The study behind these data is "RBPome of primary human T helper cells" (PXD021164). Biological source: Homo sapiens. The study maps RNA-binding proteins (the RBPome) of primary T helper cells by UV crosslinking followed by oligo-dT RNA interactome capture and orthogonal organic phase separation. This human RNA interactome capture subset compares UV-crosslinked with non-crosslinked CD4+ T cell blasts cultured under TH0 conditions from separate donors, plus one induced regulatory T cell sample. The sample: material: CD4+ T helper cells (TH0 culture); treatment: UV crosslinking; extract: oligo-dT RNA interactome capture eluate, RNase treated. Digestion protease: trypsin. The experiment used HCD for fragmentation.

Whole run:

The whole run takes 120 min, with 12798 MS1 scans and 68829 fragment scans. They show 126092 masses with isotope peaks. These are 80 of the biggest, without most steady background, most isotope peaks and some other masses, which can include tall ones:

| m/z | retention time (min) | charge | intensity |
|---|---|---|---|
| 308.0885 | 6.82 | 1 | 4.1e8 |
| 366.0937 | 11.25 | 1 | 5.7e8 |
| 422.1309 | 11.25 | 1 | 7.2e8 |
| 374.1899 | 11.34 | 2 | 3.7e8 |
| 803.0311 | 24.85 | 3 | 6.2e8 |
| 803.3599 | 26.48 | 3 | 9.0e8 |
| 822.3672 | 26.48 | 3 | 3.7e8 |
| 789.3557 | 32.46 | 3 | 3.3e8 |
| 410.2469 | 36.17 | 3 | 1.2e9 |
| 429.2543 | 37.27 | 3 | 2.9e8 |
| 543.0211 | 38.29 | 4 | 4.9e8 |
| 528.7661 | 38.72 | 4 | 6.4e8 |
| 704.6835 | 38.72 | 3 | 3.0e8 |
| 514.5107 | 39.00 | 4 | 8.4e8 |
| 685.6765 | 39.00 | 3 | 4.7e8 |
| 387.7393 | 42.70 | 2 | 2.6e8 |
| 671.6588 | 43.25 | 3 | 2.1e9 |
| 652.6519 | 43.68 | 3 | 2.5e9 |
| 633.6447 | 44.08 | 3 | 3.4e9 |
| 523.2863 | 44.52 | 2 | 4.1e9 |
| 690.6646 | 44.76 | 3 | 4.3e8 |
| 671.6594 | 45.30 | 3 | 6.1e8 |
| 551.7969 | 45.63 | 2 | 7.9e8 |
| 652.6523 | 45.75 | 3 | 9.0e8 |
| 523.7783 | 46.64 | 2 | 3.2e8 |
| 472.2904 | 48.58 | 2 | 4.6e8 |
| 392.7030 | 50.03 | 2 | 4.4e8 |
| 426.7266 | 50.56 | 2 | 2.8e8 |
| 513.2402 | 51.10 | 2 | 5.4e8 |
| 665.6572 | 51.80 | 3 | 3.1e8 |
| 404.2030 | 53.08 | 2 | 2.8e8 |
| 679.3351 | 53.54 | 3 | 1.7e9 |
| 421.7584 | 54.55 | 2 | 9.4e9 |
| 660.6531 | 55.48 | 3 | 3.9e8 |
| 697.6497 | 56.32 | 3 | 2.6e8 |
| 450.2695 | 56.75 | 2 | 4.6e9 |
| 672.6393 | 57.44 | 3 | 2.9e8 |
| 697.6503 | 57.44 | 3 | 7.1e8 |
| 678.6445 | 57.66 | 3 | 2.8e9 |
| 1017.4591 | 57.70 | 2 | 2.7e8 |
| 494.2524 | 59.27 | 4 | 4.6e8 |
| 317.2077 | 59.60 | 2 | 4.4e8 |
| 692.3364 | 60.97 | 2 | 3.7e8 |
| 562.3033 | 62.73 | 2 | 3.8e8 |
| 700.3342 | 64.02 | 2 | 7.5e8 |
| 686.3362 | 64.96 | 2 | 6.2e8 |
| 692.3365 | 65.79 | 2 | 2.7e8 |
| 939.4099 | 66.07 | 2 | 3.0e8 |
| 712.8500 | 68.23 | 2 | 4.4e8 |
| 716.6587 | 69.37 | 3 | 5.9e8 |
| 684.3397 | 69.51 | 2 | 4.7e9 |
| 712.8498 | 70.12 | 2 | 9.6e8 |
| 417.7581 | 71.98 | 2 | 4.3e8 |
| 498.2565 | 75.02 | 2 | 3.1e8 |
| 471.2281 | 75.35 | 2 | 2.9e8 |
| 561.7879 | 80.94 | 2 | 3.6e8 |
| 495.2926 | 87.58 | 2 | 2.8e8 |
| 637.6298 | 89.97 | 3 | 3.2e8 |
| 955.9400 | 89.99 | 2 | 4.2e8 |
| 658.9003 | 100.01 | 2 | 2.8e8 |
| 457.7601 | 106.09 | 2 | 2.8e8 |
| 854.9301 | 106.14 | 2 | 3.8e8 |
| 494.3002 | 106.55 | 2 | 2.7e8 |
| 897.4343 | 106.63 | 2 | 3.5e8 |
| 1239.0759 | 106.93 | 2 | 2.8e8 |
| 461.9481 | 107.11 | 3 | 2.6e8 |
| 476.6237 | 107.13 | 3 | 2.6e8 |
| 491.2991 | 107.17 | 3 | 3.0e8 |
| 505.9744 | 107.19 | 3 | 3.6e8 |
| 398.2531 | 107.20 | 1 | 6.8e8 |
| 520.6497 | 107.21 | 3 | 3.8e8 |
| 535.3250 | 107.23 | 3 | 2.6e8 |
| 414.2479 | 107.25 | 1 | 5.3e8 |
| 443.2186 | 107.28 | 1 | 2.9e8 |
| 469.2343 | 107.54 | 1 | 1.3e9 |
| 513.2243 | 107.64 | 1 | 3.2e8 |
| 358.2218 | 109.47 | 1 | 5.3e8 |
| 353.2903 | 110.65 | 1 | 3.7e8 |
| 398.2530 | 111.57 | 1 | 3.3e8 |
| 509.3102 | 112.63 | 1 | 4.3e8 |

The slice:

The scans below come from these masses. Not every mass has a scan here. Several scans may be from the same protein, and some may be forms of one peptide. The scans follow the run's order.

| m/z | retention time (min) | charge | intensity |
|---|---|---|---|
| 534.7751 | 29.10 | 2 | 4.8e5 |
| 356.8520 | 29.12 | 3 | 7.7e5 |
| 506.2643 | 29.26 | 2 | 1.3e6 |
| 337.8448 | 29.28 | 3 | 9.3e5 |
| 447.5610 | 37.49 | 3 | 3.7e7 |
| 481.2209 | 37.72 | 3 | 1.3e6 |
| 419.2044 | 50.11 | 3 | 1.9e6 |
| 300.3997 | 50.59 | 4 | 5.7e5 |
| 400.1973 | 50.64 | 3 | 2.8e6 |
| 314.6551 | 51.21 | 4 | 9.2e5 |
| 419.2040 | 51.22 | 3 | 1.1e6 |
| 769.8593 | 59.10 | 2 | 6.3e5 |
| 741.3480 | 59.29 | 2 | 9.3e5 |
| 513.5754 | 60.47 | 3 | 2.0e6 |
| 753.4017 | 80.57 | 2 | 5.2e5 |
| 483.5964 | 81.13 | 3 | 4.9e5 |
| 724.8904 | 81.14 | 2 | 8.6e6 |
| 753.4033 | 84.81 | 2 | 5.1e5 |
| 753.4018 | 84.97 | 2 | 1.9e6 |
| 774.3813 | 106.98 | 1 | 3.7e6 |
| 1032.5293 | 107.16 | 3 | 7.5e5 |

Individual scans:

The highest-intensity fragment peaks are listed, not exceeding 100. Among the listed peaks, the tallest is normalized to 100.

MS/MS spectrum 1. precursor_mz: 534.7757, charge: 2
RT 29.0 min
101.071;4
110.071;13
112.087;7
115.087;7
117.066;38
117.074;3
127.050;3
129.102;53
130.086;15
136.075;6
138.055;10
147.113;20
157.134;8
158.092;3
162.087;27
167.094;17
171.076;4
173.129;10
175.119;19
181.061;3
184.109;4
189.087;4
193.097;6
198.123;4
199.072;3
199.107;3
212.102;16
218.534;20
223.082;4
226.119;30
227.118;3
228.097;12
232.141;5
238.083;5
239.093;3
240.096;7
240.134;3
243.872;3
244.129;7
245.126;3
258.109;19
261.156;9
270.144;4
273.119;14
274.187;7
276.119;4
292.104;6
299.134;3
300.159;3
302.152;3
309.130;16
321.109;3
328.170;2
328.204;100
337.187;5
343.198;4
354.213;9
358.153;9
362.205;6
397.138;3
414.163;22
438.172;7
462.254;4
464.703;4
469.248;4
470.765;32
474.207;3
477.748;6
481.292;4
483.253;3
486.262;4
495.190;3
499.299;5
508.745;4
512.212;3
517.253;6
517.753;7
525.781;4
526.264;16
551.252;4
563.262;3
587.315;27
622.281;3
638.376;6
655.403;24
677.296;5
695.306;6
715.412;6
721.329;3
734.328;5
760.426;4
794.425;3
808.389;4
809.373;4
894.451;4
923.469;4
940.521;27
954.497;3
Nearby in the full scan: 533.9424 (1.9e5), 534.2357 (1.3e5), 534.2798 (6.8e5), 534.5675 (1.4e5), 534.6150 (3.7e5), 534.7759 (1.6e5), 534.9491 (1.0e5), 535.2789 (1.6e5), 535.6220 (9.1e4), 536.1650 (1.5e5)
Candidates:
- NH(+57.02)ELSGLNK [0.85]
Labelled peaks:
- y1-H2O, 129.102
- y1, 147.113
- precursor-NH3 2+, 526.264
- b2, 309.130
- y1-NH3, 130.086
- imm(H), 110.071
- y2, 261.156
- y2-NH3, 244.129
- b3, 438.172
- b2-NH3, 292.104
- b6, 695.306
- y8 2+, 477.748
- b6-H2O, 677.296
- b7, 808.389
- b4, 551.252
- y7, 760.426
- y8-NH3 2+, 469.248
- y8, 954.497

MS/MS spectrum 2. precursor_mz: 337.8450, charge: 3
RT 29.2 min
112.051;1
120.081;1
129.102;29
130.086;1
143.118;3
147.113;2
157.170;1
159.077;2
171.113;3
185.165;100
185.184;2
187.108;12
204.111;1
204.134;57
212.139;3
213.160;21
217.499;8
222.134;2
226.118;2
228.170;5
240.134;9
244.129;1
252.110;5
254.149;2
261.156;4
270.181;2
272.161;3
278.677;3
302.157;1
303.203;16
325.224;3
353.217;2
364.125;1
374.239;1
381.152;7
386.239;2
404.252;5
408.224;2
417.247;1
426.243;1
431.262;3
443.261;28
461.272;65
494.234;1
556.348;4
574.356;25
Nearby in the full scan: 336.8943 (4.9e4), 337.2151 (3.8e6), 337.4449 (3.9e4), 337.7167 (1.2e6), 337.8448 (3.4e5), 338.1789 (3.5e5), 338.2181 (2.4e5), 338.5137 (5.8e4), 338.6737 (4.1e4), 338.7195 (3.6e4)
Against scan 1, the neutral mass is about 57.02 Da lighter. Shared peaks include that scan's y1 and y2. Moved by the same mass: scan 1's b2 to 252.110, b3 to 381.152, b4 to 494.234.
Candidates:
- NHELSGLNK [0.90]
Labelled peaks:
- y1-H2O, 129.102
- b3, 381.152
- b2, 252.110
- y2, 261.156
- y4, 431.262
- y1, 147.113
- b4, 494.234
- y1-NH3, 130.086
- y3, 374.239
- y2-NH3, 244.129
- b3-NH3, 364.125

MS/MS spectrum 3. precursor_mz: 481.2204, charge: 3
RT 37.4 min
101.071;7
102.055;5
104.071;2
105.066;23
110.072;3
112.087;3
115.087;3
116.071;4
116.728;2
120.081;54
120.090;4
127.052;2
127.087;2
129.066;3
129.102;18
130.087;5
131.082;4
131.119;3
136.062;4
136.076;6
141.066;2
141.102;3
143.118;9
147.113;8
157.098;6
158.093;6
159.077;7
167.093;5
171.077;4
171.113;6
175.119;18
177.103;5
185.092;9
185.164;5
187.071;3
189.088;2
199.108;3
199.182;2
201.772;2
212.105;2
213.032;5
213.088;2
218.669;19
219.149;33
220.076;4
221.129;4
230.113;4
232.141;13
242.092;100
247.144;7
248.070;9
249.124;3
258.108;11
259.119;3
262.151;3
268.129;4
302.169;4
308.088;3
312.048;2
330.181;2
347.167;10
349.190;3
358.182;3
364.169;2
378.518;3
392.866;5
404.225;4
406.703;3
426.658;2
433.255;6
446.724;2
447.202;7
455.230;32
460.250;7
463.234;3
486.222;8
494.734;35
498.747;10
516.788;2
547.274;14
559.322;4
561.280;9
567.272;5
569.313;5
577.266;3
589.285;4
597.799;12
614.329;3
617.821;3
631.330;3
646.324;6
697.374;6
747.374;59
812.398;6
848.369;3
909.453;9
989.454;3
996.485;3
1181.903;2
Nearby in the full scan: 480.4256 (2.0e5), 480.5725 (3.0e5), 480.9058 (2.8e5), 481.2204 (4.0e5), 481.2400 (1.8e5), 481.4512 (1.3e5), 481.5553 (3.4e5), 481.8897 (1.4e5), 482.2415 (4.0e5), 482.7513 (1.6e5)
Candidates:
- SC(+57.02)TPSPDQISH(+57.02)R [0.70]
Labelled peaks:
- y7 2+, 455.230
- y1, 175.119
- y9 2+, 547.274
- y10 2+, 597.799
- y8 2+, 498.747
- y7, 909.453
- b2, 248.070
- imm(Q), 101.071
- y6, 812.398
- y1-NH3, 158.093
- y5, 697.374
- y4, 569.313
- a2, 220.076
- y10-NH3 2+, 589.285
- y6 2+, 406.703
- imm(R-NH3), 112.087
- y5 2+, 349.190
- y8, 996.485
- imm(H), 110.072

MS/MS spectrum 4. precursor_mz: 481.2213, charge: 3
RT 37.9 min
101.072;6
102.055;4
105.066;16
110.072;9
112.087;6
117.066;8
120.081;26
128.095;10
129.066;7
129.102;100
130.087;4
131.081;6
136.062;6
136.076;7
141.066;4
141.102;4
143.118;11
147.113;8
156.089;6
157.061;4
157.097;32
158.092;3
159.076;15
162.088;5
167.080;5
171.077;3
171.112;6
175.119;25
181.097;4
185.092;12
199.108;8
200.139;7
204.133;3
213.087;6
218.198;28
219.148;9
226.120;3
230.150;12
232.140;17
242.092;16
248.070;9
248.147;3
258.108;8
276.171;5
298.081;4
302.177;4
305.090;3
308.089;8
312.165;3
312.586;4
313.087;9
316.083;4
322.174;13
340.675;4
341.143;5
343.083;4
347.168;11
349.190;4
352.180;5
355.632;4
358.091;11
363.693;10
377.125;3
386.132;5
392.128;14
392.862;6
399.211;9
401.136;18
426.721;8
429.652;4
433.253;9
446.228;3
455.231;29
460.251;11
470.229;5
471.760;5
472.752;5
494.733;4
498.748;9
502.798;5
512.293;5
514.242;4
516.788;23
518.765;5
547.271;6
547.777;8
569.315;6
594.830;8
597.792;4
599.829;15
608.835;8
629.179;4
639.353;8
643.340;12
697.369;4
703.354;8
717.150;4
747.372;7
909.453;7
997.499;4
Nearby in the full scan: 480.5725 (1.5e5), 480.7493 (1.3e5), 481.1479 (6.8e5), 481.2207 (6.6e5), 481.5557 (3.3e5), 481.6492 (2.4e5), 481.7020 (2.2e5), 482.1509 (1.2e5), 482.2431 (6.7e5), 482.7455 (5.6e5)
Candidates: no peptide assigned

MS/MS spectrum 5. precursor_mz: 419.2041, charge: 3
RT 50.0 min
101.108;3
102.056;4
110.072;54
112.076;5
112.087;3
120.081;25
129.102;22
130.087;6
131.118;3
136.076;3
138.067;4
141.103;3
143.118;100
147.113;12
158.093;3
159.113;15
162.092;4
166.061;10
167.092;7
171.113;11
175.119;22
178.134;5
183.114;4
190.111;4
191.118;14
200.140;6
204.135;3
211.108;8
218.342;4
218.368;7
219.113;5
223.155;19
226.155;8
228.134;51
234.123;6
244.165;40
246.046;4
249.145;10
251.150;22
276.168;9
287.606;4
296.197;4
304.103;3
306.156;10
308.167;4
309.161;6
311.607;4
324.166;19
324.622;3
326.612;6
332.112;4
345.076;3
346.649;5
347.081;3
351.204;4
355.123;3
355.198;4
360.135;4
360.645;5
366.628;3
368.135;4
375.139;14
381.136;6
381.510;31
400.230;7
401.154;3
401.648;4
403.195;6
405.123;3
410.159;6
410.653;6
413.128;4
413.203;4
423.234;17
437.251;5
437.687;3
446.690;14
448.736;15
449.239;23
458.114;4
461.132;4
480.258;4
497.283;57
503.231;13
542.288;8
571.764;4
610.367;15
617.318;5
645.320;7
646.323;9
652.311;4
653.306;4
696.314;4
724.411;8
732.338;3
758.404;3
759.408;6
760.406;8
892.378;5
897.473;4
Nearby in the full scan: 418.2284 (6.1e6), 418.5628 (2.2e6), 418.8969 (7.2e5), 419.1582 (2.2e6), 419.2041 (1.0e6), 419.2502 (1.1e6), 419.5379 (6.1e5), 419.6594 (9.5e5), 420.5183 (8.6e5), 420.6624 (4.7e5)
Candidates:
- LHIC(+57.02)DH(+57.02)FTR [0.75]
Labelled peaks:
- imm(H), 110.072
- y8 3+, 381.510
- imm(F), 120.081
- y1, 175.119
- b2, 251.150
- a2, 223.155
- y3, 423.234
- y6 2+, 446.690
- y7 2+, 503.231
- y2, 276.168
- y4 2+, 309.161
- y4, 617.318
- y6, 892.378
- y8 2+, 571.764
- precursor-H2O 3+, 413.203
- y5, 732.338
- imm(R-NH3), 112.087
- y1-NH3, 158.093
- y6-H2O 2+, 437.687

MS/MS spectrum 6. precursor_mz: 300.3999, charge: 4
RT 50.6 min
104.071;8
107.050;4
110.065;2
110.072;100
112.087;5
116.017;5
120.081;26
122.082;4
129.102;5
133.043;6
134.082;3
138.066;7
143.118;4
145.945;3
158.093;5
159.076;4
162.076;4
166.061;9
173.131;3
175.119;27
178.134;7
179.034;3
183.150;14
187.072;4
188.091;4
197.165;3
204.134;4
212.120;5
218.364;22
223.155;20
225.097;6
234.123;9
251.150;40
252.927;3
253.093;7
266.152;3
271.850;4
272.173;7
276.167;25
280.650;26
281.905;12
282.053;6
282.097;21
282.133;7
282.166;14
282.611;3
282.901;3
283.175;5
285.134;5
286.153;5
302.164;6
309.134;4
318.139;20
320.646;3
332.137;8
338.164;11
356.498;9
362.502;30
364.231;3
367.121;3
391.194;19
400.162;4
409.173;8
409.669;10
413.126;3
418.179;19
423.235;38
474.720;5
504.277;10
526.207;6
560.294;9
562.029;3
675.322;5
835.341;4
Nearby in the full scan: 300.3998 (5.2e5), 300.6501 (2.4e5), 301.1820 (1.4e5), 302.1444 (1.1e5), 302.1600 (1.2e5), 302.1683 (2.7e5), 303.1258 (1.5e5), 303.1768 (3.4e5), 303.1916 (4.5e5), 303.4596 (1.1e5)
Candidates:
- LHIC(+57.02)DHFTR [0.99]
Labelled peaks:
- imm(H), 110.072
- b2, 251.150
- y3, 423.235
- y8 3+, 362.502
- y1, 175.119
- y4 2+, 280.650
- imm(F), 120.081
- y2, 276.167
- a2, 223.155
- y6 2+, 418.179
- y5 2+, 338.164
- y6-NH3 2+, 409.669
- y4, 560.294
- y6-H2O 2+, 409.173
- int. DH, 253.093
- imm(C(cam)), 133.043
- int. HIC(+57.02)D, 526.207
- int. DH-CO, 225.097
- y1-NH3, 158.093
- y7 2+, 474.720
- int. HF, 285.134
- y5, 675.322
- imm(R-NH3), 112.087
- y3 2+, 212.120
- int. DHF, 400.162
- int. C(+57.02)DH, 413.126
- b3, 364.231

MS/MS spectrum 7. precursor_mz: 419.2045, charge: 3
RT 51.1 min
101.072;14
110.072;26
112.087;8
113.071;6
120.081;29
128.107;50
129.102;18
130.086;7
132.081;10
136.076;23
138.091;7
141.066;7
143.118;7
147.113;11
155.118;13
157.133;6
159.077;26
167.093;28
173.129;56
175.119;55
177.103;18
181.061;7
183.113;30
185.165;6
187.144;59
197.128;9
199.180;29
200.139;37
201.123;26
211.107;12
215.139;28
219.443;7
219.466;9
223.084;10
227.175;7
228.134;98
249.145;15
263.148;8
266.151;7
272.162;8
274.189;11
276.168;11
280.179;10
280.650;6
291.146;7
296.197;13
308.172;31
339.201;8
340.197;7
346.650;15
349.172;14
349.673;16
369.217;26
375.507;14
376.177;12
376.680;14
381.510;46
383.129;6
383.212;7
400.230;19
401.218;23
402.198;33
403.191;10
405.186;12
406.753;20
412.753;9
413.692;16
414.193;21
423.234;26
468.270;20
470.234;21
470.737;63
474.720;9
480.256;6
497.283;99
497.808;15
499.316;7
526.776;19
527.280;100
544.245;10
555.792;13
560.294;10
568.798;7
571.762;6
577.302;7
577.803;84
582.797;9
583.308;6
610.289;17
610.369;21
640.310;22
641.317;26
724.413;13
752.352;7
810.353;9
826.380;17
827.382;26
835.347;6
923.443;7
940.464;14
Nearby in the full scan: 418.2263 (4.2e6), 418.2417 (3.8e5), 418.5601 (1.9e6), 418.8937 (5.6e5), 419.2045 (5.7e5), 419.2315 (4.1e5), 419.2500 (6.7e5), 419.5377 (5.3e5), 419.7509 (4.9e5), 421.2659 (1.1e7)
Candidates:
- LH(+57.02)IC(+57.02)DHFTR [0.40]
Labelled peaks:
- y1, 175.119
- y8 3+, 381.510
- b2, 308.172
- imm(F), 120.081
- y3, 423.234
- imm(H), 110.072
- y2, 276.168
- a2, 280.179
- y4, 560.294
- y7 2+, 474.720
- imm(R-NH3), 112.087
- b4 2+, 291.146
- y4 2+, 280.650
- y8 2+, 571.762
- y6, 835.347

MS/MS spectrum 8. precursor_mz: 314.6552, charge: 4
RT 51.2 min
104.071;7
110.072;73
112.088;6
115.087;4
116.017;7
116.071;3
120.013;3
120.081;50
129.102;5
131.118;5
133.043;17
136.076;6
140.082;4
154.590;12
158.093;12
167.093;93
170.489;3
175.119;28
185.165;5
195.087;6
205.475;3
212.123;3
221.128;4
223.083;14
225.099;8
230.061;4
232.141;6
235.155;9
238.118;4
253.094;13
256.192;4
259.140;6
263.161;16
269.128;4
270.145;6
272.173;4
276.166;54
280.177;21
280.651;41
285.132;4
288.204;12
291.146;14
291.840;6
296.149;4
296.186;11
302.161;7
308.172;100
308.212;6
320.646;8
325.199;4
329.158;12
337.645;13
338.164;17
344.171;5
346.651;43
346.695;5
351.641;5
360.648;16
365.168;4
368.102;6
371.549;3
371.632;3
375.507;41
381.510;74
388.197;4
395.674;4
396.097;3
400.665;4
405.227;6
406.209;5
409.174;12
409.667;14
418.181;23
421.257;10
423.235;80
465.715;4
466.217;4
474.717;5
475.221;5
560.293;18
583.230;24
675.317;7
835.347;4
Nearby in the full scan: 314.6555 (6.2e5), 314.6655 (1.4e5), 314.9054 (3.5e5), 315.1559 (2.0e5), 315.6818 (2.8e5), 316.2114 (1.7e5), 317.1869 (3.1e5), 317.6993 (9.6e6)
Candidates:
- (+57.02)-LHIC(+57.02)DHFTR [0.40]
- LH(+57.02)IC(+57.02)DHFTR [0.35]
Labelled peaks, assuming the first:
- b2, 308.172
- y3, 423.235
- imm(H), 110.072
- y2, 276.166
- imm(F), 120.081
- y4 2+, 280.651
- y1, 175.119
- y6 2+, 418.181
- a2, 280.177
- y4, 560.293
- imm(C(cam)), 133.043
- y5 2+, 338.164
- b4 2+, 291.146
- y6-NH3 2+, 409.667
- int. DH, 253.094
- y6-H2O 2+, 409.174
- b2 2+, 154.590
- y5-H2O 2+, 329.158
- y1-NH3, 158.093
- b3, 421.257
- int. DH-CO, 225.099
- y5, 675.317
- y2-NH3, 259.140
- imm(R-NH3), 112.088
- y3-H2O, 405.227
- y7 2+ isotope, 475.221
- y7 2+, 474.717
- y3-NH3, 406.209
- y6, 835.347
- y7-H2O 2+ isotope, 466.217
- y7-H2O 2+, 465.715
- int. HF, 285.132
- y3 2+, 212.123

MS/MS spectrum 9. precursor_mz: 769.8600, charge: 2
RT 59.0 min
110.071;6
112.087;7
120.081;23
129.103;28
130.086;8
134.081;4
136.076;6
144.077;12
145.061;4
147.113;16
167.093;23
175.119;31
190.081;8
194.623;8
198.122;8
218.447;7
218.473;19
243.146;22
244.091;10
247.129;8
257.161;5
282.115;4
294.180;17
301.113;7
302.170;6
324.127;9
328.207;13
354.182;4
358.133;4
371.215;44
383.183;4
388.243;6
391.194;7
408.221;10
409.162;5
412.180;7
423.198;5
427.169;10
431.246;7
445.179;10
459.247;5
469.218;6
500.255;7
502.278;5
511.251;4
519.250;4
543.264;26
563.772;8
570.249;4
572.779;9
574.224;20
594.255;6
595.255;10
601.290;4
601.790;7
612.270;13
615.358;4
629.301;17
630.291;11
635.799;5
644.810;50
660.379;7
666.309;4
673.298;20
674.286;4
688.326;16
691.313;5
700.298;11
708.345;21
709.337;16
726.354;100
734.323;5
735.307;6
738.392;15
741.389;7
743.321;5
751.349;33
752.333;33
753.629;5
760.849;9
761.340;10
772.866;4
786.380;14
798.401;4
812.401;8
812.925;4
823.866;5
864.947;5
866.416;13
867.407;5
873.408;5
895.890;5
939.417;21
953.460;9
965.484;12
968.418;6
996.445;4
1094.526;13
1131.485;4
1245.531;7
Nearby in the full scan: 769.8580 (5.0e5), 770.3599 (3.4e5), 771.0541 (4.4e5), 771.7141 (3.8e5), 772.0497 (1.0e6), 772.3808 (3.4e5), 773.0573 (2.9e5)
Candidates: unassigned

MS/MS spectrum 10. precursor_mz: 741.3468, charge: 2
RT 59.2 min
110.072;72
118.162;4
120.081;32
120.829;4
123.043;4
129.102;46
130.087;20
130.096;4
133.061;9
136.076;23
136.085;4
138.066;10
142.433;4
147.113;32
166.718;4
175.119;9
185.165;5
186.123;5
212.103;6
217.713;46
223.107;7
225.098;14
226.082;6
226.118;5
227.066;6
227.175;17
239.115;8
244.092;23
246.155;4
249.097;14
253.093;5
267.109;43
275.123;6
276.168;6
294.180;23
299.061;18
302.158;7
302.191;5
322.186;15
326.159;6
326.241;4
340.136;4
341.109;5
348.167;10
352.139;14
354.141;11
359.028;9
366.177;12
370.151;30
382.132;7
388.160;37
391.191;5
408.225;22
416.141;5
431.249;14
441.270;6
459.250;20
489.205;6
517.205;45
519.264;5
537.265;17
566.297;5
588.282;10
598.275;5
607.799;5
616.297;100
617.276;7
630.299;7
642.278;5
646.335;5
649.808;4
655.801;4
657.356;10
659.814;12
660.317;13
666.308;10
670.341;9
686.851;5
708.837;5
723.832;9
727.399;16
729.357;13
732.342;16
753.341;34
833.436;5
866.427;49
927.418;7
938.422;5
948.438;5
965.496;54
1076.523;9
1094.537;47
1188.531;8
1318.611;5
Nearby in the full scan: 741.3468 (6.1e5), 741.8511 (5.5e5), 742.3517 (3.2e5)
Candidates:
- YSHEVLSEENFK [0.99]
Labelled peaks:
- y10 2+, 616.297
- imm(H), 110.072
- y8, 965.496
- y7, 866.427
- y9, 1094.537
- y1-H2O, 129.102
- b4, 517.205
- int. HE, 267.109
- b3, 388.160
- y6, 753.341
- imm(F), 120.081
- y1, 147.113
- b3-H2O, 370.151
- y2, 294.180
- int. EN, 244.092
- imm(Y), 136.076
- y3, 408.225
- y1-NH3, 130.087
- y4, 537.265
- precursor-H2O 2+, 732.342
- int. SH, 225.098
- int. HE-H2O, 249.097
- y11 2+ isotope, 660.317
- b6, 729.357
- int. HEV, 366.177
- y11 2+, 659.814
- int. SHE, 354.141
- y5, 666.308
- int. HEV-H2O, 348.167
- y9-H2O, 1076.523
- int. HE-CO, 239.115
- b10, 1188.531
- b8-H2O, 927.418
- a2, 223.107
- y2-H2O, 276.168
- a4, 489.205
- int. EN-H2O, 226.082
- y11, 1318.611
- y3-NH3, 391.191

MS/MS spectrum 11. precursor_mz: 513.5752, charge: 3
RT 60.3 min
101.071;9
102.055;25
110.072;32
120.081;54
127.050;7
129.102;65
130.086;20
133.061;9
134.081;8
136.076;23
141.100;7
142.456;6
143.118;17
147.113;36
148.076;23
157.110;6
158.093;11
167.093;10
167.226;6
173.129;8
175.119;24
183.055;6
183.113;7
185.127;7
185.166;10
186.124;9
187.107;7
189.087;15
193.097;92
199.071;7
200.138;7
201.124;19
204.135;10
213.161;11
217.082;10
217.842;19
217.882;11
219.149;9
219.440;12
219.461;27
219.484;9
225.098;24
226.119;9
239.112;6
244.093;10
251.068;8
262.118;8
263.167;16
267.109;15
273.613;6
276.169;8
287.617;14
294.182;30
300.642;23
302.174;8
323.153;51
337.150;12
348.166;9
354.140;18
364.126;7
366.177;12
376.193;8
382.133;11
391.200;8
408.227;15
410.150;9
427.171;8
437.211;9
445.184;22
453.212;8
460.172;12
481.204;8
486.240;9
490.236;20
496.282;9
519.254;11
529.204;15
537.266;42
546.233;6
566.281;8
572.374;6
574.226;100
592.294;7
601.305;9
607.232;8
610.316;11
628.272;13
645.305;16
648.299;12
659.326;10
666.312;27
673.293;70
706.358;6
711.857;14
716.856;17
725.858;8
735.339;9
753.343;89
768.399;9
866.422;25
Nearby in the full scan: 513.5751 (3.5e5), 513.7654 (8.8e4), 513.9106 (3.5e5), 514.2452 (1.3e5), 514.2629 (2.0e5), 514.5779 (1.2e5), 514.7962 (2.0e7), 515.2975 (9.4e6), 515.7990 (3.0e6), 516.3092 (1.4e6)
Candidates:
- (+57.02)-YSHEVLSEENFK [0.50]
- YSH(+57.02)EVLSEENFK [0.25]
Labelled peaks, assuming the first:
- b4, 574.226
- a1, 193.097
- y6, 753.343
- b5, 673.293
- y1-H2O, 129.102
- imm(F), 120.081
- y4, 537.266
- y1, 147.113
- imm(H), 110.072
- y2, 294.182
- y5, 666.312
- y7, 866.422
- imm(E), 102.055
- int. SH, 225.098
- imm(Y), 136.076
- b3, 445.184
- y1-NH3, 130.086
- int. LS, 201.124
- int. SHE, 354.140
- y3, 408.227
- int. HE, 267.109
- int. SE-CO, 189.087
- b4 2+, 287.617
- b5 2+, 337.150
- int. HEV, 366.177
- y5-H2O, 648.299
- int. SEEN, 460.172
- int. VL, 213.161
- y4-H2O, 519.254
- int. EN, 244.093
- int. SE, 217.082
- int. VL-CO, 185.166
- int. HEV-H2O, 348.166
- b7 2+, 437.211
- y6-H2O, 735.339
- int. NF, 262.118
- b3-H2O, 427.171
- y3-NH3, 391.200
- int. SHEV, 453.212
- int. LS-CO, 173.129
- y2-H2O, 276.169
- int. LS-H2O, 183.113
- int. SE-H2O, 199.071
- a4, 546.233
- int. HE-CO, 239.112

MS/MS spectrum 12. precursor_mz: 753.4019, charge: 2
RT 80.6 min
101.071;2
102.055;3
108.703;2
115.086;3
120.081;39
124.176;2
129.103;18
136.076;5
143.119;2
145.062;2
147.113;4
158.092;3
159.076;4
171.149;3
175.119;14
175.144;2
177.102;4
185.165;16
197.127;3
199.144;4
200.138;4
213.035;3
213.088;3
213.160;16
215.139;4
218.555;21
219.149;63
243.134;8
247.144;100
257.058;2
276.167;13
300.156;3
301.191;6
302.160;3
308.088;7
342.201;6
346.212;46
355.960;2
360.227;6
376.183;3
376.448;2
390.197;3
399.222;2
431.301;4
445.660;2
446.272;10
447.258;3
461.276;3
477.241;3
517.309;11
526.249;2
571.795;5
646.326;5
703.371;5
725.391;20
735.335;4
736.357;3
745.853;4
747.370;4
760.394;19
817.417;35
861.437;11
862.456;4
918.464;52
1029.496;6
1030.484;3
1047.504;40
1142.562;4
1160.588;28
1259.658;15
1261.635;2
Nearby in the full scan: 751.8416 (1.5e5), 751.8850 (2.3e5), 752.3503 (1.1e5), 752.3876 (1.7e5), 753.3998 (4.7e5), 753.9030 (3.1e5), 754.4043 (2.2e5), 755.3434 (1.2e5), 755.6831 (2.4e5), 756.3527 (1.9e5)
Candidates:
- FVVLETGGE(+57.02)AGITR [0.90]
Labelled peaks:
- b2, 247.144
- a2, 219.149
- y9, 918.464
- b3, 346.212
- y10, 1047.504
- imm(F), 120.081
- y8, 817.417
- y11, 1160.588
- y7, 760.394
- int. VL, 213.160
- int. VL-CO, 185.165
- y12, 1259.658
- y1, 175.119
- y2, 276.167
- y5, 517.309
- y4, 446.272
- int. LE, 243.134
- y10-H2O, 1029.496
- int. VLE, 342.201
- y11-H2O 2+, 571.795
- y6, 703.371
- int. VV, 199.144
- int. IT, 215.139
- int. TG, 159.076
- y1-NH3, 158.092
- int. IT-H2O, 197.127
- imm(E), 102.055
- int. VV-CO, 171.149
- y10-NH3, 1030.484

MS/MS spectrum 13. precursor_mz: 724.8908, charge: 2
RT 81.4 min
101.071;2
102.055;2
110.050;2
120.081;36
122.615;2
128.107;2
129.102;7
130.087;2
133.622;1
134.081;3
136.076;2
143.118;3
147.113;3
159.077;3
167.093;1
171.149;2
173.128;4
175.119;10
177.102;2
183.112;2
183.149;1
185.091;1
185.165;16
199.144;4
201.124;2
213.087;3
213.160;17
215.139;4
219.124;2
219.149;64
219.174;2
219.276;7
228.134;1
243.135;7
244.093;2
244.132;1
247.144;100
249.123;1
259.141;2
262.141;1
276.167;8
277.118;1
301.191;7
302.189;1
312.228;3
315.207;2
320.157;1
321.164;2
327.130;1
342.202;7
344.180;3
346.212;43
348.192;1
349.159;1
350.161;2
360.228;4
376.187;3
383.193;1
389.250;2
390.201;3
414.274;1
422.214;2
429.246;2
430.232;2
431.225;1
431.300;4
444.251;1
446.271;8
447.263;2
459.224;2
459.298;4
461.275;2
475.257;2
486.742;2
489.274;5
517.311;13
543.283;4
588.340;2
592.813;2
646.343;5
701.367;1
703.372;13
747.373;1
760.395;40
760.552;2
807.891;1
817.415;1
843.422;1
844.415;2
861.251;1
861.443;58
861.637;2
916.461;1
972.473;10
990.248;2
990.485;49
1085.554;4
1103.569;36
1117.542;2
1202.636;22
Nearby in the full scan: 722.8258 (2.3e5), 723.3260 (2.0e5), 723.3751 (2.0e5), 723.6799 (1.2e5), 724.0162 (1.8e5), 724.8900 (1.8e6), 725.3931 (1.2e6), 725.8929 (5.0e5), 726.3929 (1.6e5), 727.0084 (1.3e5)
Compared with scan 12, this peptide measures about 57.02 Da lighter. Recurring here: scan 12's b2, b3, y1, y2, y4 and y5. Moved by the same mass: that scan's y7 to 703.372, y8 to 760.395, y9 to 861.443, y10 to 990.485, y11 to 1103.569.
Candidates:
- FVVLETGGEAGITR [0.99]
Labelled peaks:
- b2, 247.144
- a2, 219.149
- y9, 861.443
- y10, 990.485
- b3, 346.212
- y8, 760.395
- y11, 1103.569
- imm(F), 120.081
- y12, 1202.636
- int. VL, 213.160
- int. VL-CO, 185.165
- y7, 703.372
- y5, 517.311
- y1, 175.119
- y10-H2O, 972.473
- y4, 446.271
- y2, 276.167
- int. VLE, 342.202
- int. LE, 243.135
- y11-H2O 2+, 543.283
- int. VV, 199.144
- y11-H2O, 1085.554
- b4, 459.298
- int. IT, 215.139
- a4, 431.300
- int. VVL, 312.228
- int. LET, 344.180
- int. TG, 159.077
- y12-H2O 2+, 592.813
- y9-NH3, 844.415
- y4-NH3, 429.246
- imm(E), 102.055
- y3, 389.250
- b5, 588.340
- int. GGE, 244.093
- y10-H2O 2+, 486.742
- int. VV-CO, 171.149
- y2-NH3, 259.141
- y9 2+, 431.225

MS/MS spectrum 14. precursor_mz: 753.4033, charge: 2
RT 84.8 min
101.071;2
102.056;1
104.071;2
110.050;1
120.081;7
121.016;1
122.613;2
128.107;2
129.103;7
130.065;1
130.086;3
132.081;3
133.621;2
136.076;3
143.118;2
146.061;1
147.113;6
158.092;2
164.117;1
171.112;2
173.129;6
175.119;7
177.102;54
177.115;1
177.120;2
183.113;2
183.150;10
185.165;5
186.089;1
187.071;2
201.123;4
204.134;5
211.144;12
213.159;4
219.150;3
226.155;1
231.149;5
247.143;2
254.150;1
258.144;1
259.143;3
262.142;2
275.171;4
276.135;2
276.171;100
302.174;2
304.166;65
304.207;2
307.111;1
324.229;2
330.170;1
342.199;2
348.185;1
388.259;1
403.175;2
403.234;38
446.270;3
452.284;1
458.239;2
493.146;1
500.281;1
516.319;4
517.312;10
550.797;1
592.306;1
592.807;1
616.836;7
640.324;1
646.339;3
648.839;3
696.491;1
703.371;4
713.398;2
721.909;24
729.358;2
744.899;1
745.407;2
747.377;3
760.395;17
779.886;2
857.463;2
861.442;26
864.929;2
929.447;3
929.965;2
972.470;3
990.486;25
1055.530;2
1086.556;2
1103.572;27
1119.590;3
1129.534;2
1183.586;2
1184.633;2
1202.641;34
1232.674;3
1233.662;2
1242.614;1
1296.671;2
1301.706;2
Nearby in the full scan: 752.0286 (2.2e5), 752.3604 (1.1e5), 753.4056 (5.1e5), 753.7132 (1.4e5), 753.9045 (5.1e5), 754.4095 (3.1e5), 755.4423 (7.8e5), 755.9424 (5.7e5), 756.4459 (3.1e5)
The same precursor as scan 12, but 4 min later. A modification may sit on another residue here, which would move the fragments between the two sites. Shared peaks include that scan's y1, y2, y4 and y5.
Candidates:
- (+57.02)-FVVLETGGEAGITR [0.90]
Labelled peaks:
- y2, 276.171
- b2, 304.166
- a1, 177.102
- b3, 403.234
- y12, 1202.641
- y11, 1103.572
- y9, 861.442
- y10, 990.486
- y8, 760.395
- y5, 517.312
- imm(F), 120.081
- y1, 175.119
- int. VL-CO, 185.165
- y7, 703.371
- b4, 516.319
- int. VL, 213.159
- y4, 446.270
- y10-H2O, 972.470
- y2-NH3, 259.143
- int. GI-CO, 143.118
- y1-NH3, 158.092
- y12-H2O, 1184.633
- int. GE, 187.071
- y13, 1301.706
- int. GI, 171.112
- y5-NH3, 500.281
- imm(E), 102.056

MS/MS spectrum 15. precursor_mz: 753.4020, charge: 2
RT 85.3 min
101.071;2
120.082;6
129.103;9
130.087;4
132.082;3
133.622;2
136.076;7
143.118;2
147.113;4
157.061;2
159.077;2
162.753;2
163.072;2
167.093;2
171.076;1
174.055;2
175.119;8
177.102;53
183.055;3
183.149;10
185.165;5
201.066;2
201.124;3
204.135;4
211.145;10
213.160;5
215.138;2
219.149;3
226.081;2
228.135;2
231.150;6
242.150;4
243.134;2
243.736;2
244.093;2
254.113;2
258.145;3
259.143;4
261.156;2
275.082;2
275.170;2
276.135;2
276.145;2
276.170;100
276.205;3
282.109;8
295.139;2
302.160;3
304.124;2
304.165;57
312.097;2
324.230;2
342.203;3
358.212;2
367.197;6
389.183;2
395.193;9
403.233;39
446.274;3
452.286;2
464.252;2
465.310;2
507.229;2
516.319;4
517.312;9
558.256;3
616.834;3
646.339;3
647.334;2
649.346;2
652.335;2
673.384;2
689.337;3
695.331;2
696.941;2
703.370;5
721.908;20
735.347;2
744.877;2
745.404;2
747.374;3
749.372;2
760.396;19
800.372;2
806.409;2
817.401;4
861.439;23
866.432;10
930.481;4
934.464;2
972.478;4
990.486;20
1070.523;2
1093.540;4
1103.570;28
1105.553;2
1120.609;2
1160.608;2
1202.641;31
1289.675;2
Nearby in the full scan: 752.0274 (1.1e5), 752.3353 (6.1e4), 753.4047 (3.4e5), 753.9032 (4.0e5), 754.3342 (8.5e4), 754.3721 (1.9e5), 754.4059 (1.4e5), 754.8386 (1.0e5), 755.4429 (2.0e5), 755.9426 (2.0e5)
Same precursor as scan 12, but 5 min later. A modification may sit on another residue here, which would move the fragments between the two sites. The peaks in common include that scan's y1, y2, y4 and y5.
Candidates:
- (+57.02)-FVVLETGGEAGITR [0.75]
Labelled peaks:
- y2, 276.170
- b2, 304.165
- a1, 177.102
- b3, 403.233
- y12, 1202.641
- y11, 1103.570
- y9, 861.439
- y10, 990.486
- y8, 760.396
- y5, 517.312
- y1, 175.119
- imm(F), 120.082
- y7, 703.370
- int. VL, 213.160
- int. VL-CO, 185.165
- y2-NH3, 259.143
- y10-H2O, 972.478
- b4, 516.319
- int. AGI, 242.150
- y4, 446.274
- int. VLE, 342.203
- int. GGE, 244.093
- int. IT, 215.138
- int. LE, 243.134
- int. TG, 159.077
- int. GGE-H2O, 226.081

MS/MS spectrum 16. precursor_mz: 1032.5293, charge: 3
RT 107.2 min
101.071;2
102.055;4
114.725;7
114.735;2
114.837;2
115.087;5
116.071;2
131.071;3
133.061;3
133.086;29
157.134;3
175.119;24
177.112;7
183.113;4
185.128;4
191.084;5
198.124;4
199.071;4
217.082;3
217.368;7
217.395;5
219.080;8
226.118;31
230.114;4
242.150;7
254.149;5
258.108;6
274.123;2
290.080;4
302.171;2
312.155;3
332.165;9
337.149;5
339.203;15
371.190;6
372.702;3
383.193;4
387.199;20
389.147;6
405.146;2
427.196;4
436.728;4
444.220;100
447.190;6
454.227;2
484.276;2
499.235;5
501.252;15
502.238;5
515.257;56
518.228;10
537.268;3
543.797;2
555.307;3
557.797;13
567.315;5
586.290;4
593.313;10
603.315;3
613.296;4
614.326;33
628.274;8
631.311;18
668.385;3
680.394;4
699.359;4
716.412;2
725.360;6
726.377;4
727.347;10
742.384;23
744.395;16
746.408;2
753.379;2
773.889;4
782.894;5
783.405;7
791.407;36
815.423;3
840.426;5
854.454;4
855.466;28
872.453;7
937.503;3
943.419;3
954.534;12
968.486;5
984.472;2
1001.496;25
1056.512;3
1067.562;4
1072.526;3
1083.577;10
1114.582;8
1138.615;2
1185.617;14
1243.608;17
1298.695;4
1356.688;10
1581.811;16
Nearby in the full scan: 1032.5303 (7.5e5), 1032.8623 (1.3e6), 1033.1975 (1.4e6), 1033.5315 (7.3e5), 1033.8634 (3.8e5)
Candidates:
- M(+15.99)ALDALLQEIALSEPQLC(+57.02)EVLQVAGPDR [0.99]
Labelled peaks:
- y4, 444.220
- y5, 515.257
- y14 2+, 791.407
- y6, 614.326
- int. PQ, 226.118
- y8, 855.466
- b9, 1001.496
- y1, 175.119
- y7, 742.384
- y3, 387.199
- b6, 631.311
- y11, 1243.608
- y14, 1581.811
- b7, 744.395
- int. PQL, 339.203
- b11, 1185.617
- y9, 954.534
- y10, 1083.577
- y12, 1356.688
- b5, 518.228
- int. PQLC(+57.02)EV, 727.347
- b3, 332.165
- b2, 219.080
- int. PQLC(+57.02)E, 628.274
- b10, 1114.582
- b8, 872.453
- int. LQ, 242.150
- int. QE, 258.108
- int. C(+57.02)EV, 389.147
- int. LQE, 371.190
- y7-NH3, 725.360
- b4, 447.190
- int. PQLC(+57.02), 499.235
- y14-NH3 2+, 782.894
- a2, 191.084
- b6-CH4SO, 567.315
- int. C(+57.02)E, 290.080
- int. AL, 185.128
- int. PQ-CO, 198.124
- y4-NH3, 427.196
- int. SE-H2O, 199.071
- int. QE-CO, 230.114
- imm(E), 102.055
- b7-CH4SO, 680.394
- b12, 1298.695
- b6-H2O, 613.296
- b4-CH4SO, 383.193
- a6, 603.315
- y9-NH3, 937.503
- int. AL-CO, 157.134
- int. SE, 217.082
- imm(Q), 101.071
- b5-CH4SO, 454.227
- int. LLQE, 484.276
- int. LC(+57.02), 274.123
- b9-NH3, 984.472

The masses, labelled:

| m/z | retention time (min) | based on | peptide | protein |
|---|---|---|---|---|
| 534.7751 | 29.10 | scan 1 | NH(+57.02)ELSGLNK | ZC3HAV1 |
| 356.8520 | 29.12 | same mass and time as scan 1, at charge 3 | NH(+57.02)ELSGLNK | ZC3HAV1 |
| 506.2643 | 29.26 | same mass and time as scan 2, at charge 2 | NHELSGLNK | ZC3HAV1 |
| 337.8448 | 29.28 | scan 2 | NHELSGLNK | ZC3HAV1 |
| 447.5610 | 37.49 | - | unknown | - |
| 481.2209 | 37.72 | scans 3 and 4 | SC(+57.02)TPSPDQISH(+57.02)R (uncertain) | ZC3HAV1, if the peptide is right |
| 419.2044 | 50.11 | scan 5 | LHIC(+57.02)DH(+57.02)FTR (uncertain) | ZC3HAV1, if the peptide is right |
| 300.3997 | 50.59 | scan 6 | LHIC(+57.02)DHFTR | ZC3HAV1 |
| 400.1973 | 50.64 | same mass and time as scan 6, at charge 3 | LHIC(+57.02)DHFTR | ZC3HAV1 |
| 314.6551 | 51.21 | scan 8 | (+57.02)-LHIC(+57.02)DHFTR (only a guess) | ZC3HAV1, if the peptide is right |
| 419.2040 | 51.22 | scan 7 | LH(+57.02)IC(+57.02)DHFTR (only a guess) | ZC3HAV1, if the peptide is right |
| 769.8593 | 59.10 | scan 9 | unknown | - |
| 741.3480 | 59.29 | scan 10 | YSHEVLSEENFK | ZC3HAV1 |
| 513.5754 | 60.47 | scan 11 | (+57.02)-YSHEVLSEENFK (only a guess) | ZC3HAV1, if the peptide is right |
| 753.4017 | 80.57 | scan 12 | FVVLETGGE(+57.02)AGITR | ZC3HAV1 |
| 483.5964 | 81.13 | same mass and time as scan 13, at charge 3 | FVVLETGGEAGITR | ZC3HAV1 |
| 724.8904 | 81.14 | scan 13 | FVVLETGGEAGITR | ZC3HAV1 |
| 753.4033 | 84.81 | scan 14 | (+57.02)-FVVLETGGEAGITR | ZC3HAV1 |
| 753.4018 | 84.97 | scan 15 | (+57.02)-FVVLETGGEAGITR (uncertain) | ZC3HAV1, if the peptide is right |
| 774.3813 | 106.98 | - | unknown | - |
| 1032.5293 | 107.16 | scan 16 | M(+15.99)ALDALLQEIALSEPQLC(+57.02)EVLQVAGPDR | ZC3HAV1 |

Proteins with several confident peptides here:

- Scans 1, 2, 6, 10, 12, 13, 14 and 16: 5 peptides of Zinc finger CCCH-type antiviral protein 1 (ZC3HAV1, Q7Z2W4). These scans cover residues 21-62, 108-119, 123-131 and 171-179 of its 902 residues. Scans 3, 5, 7, 8, 11 and 15 may belong here too.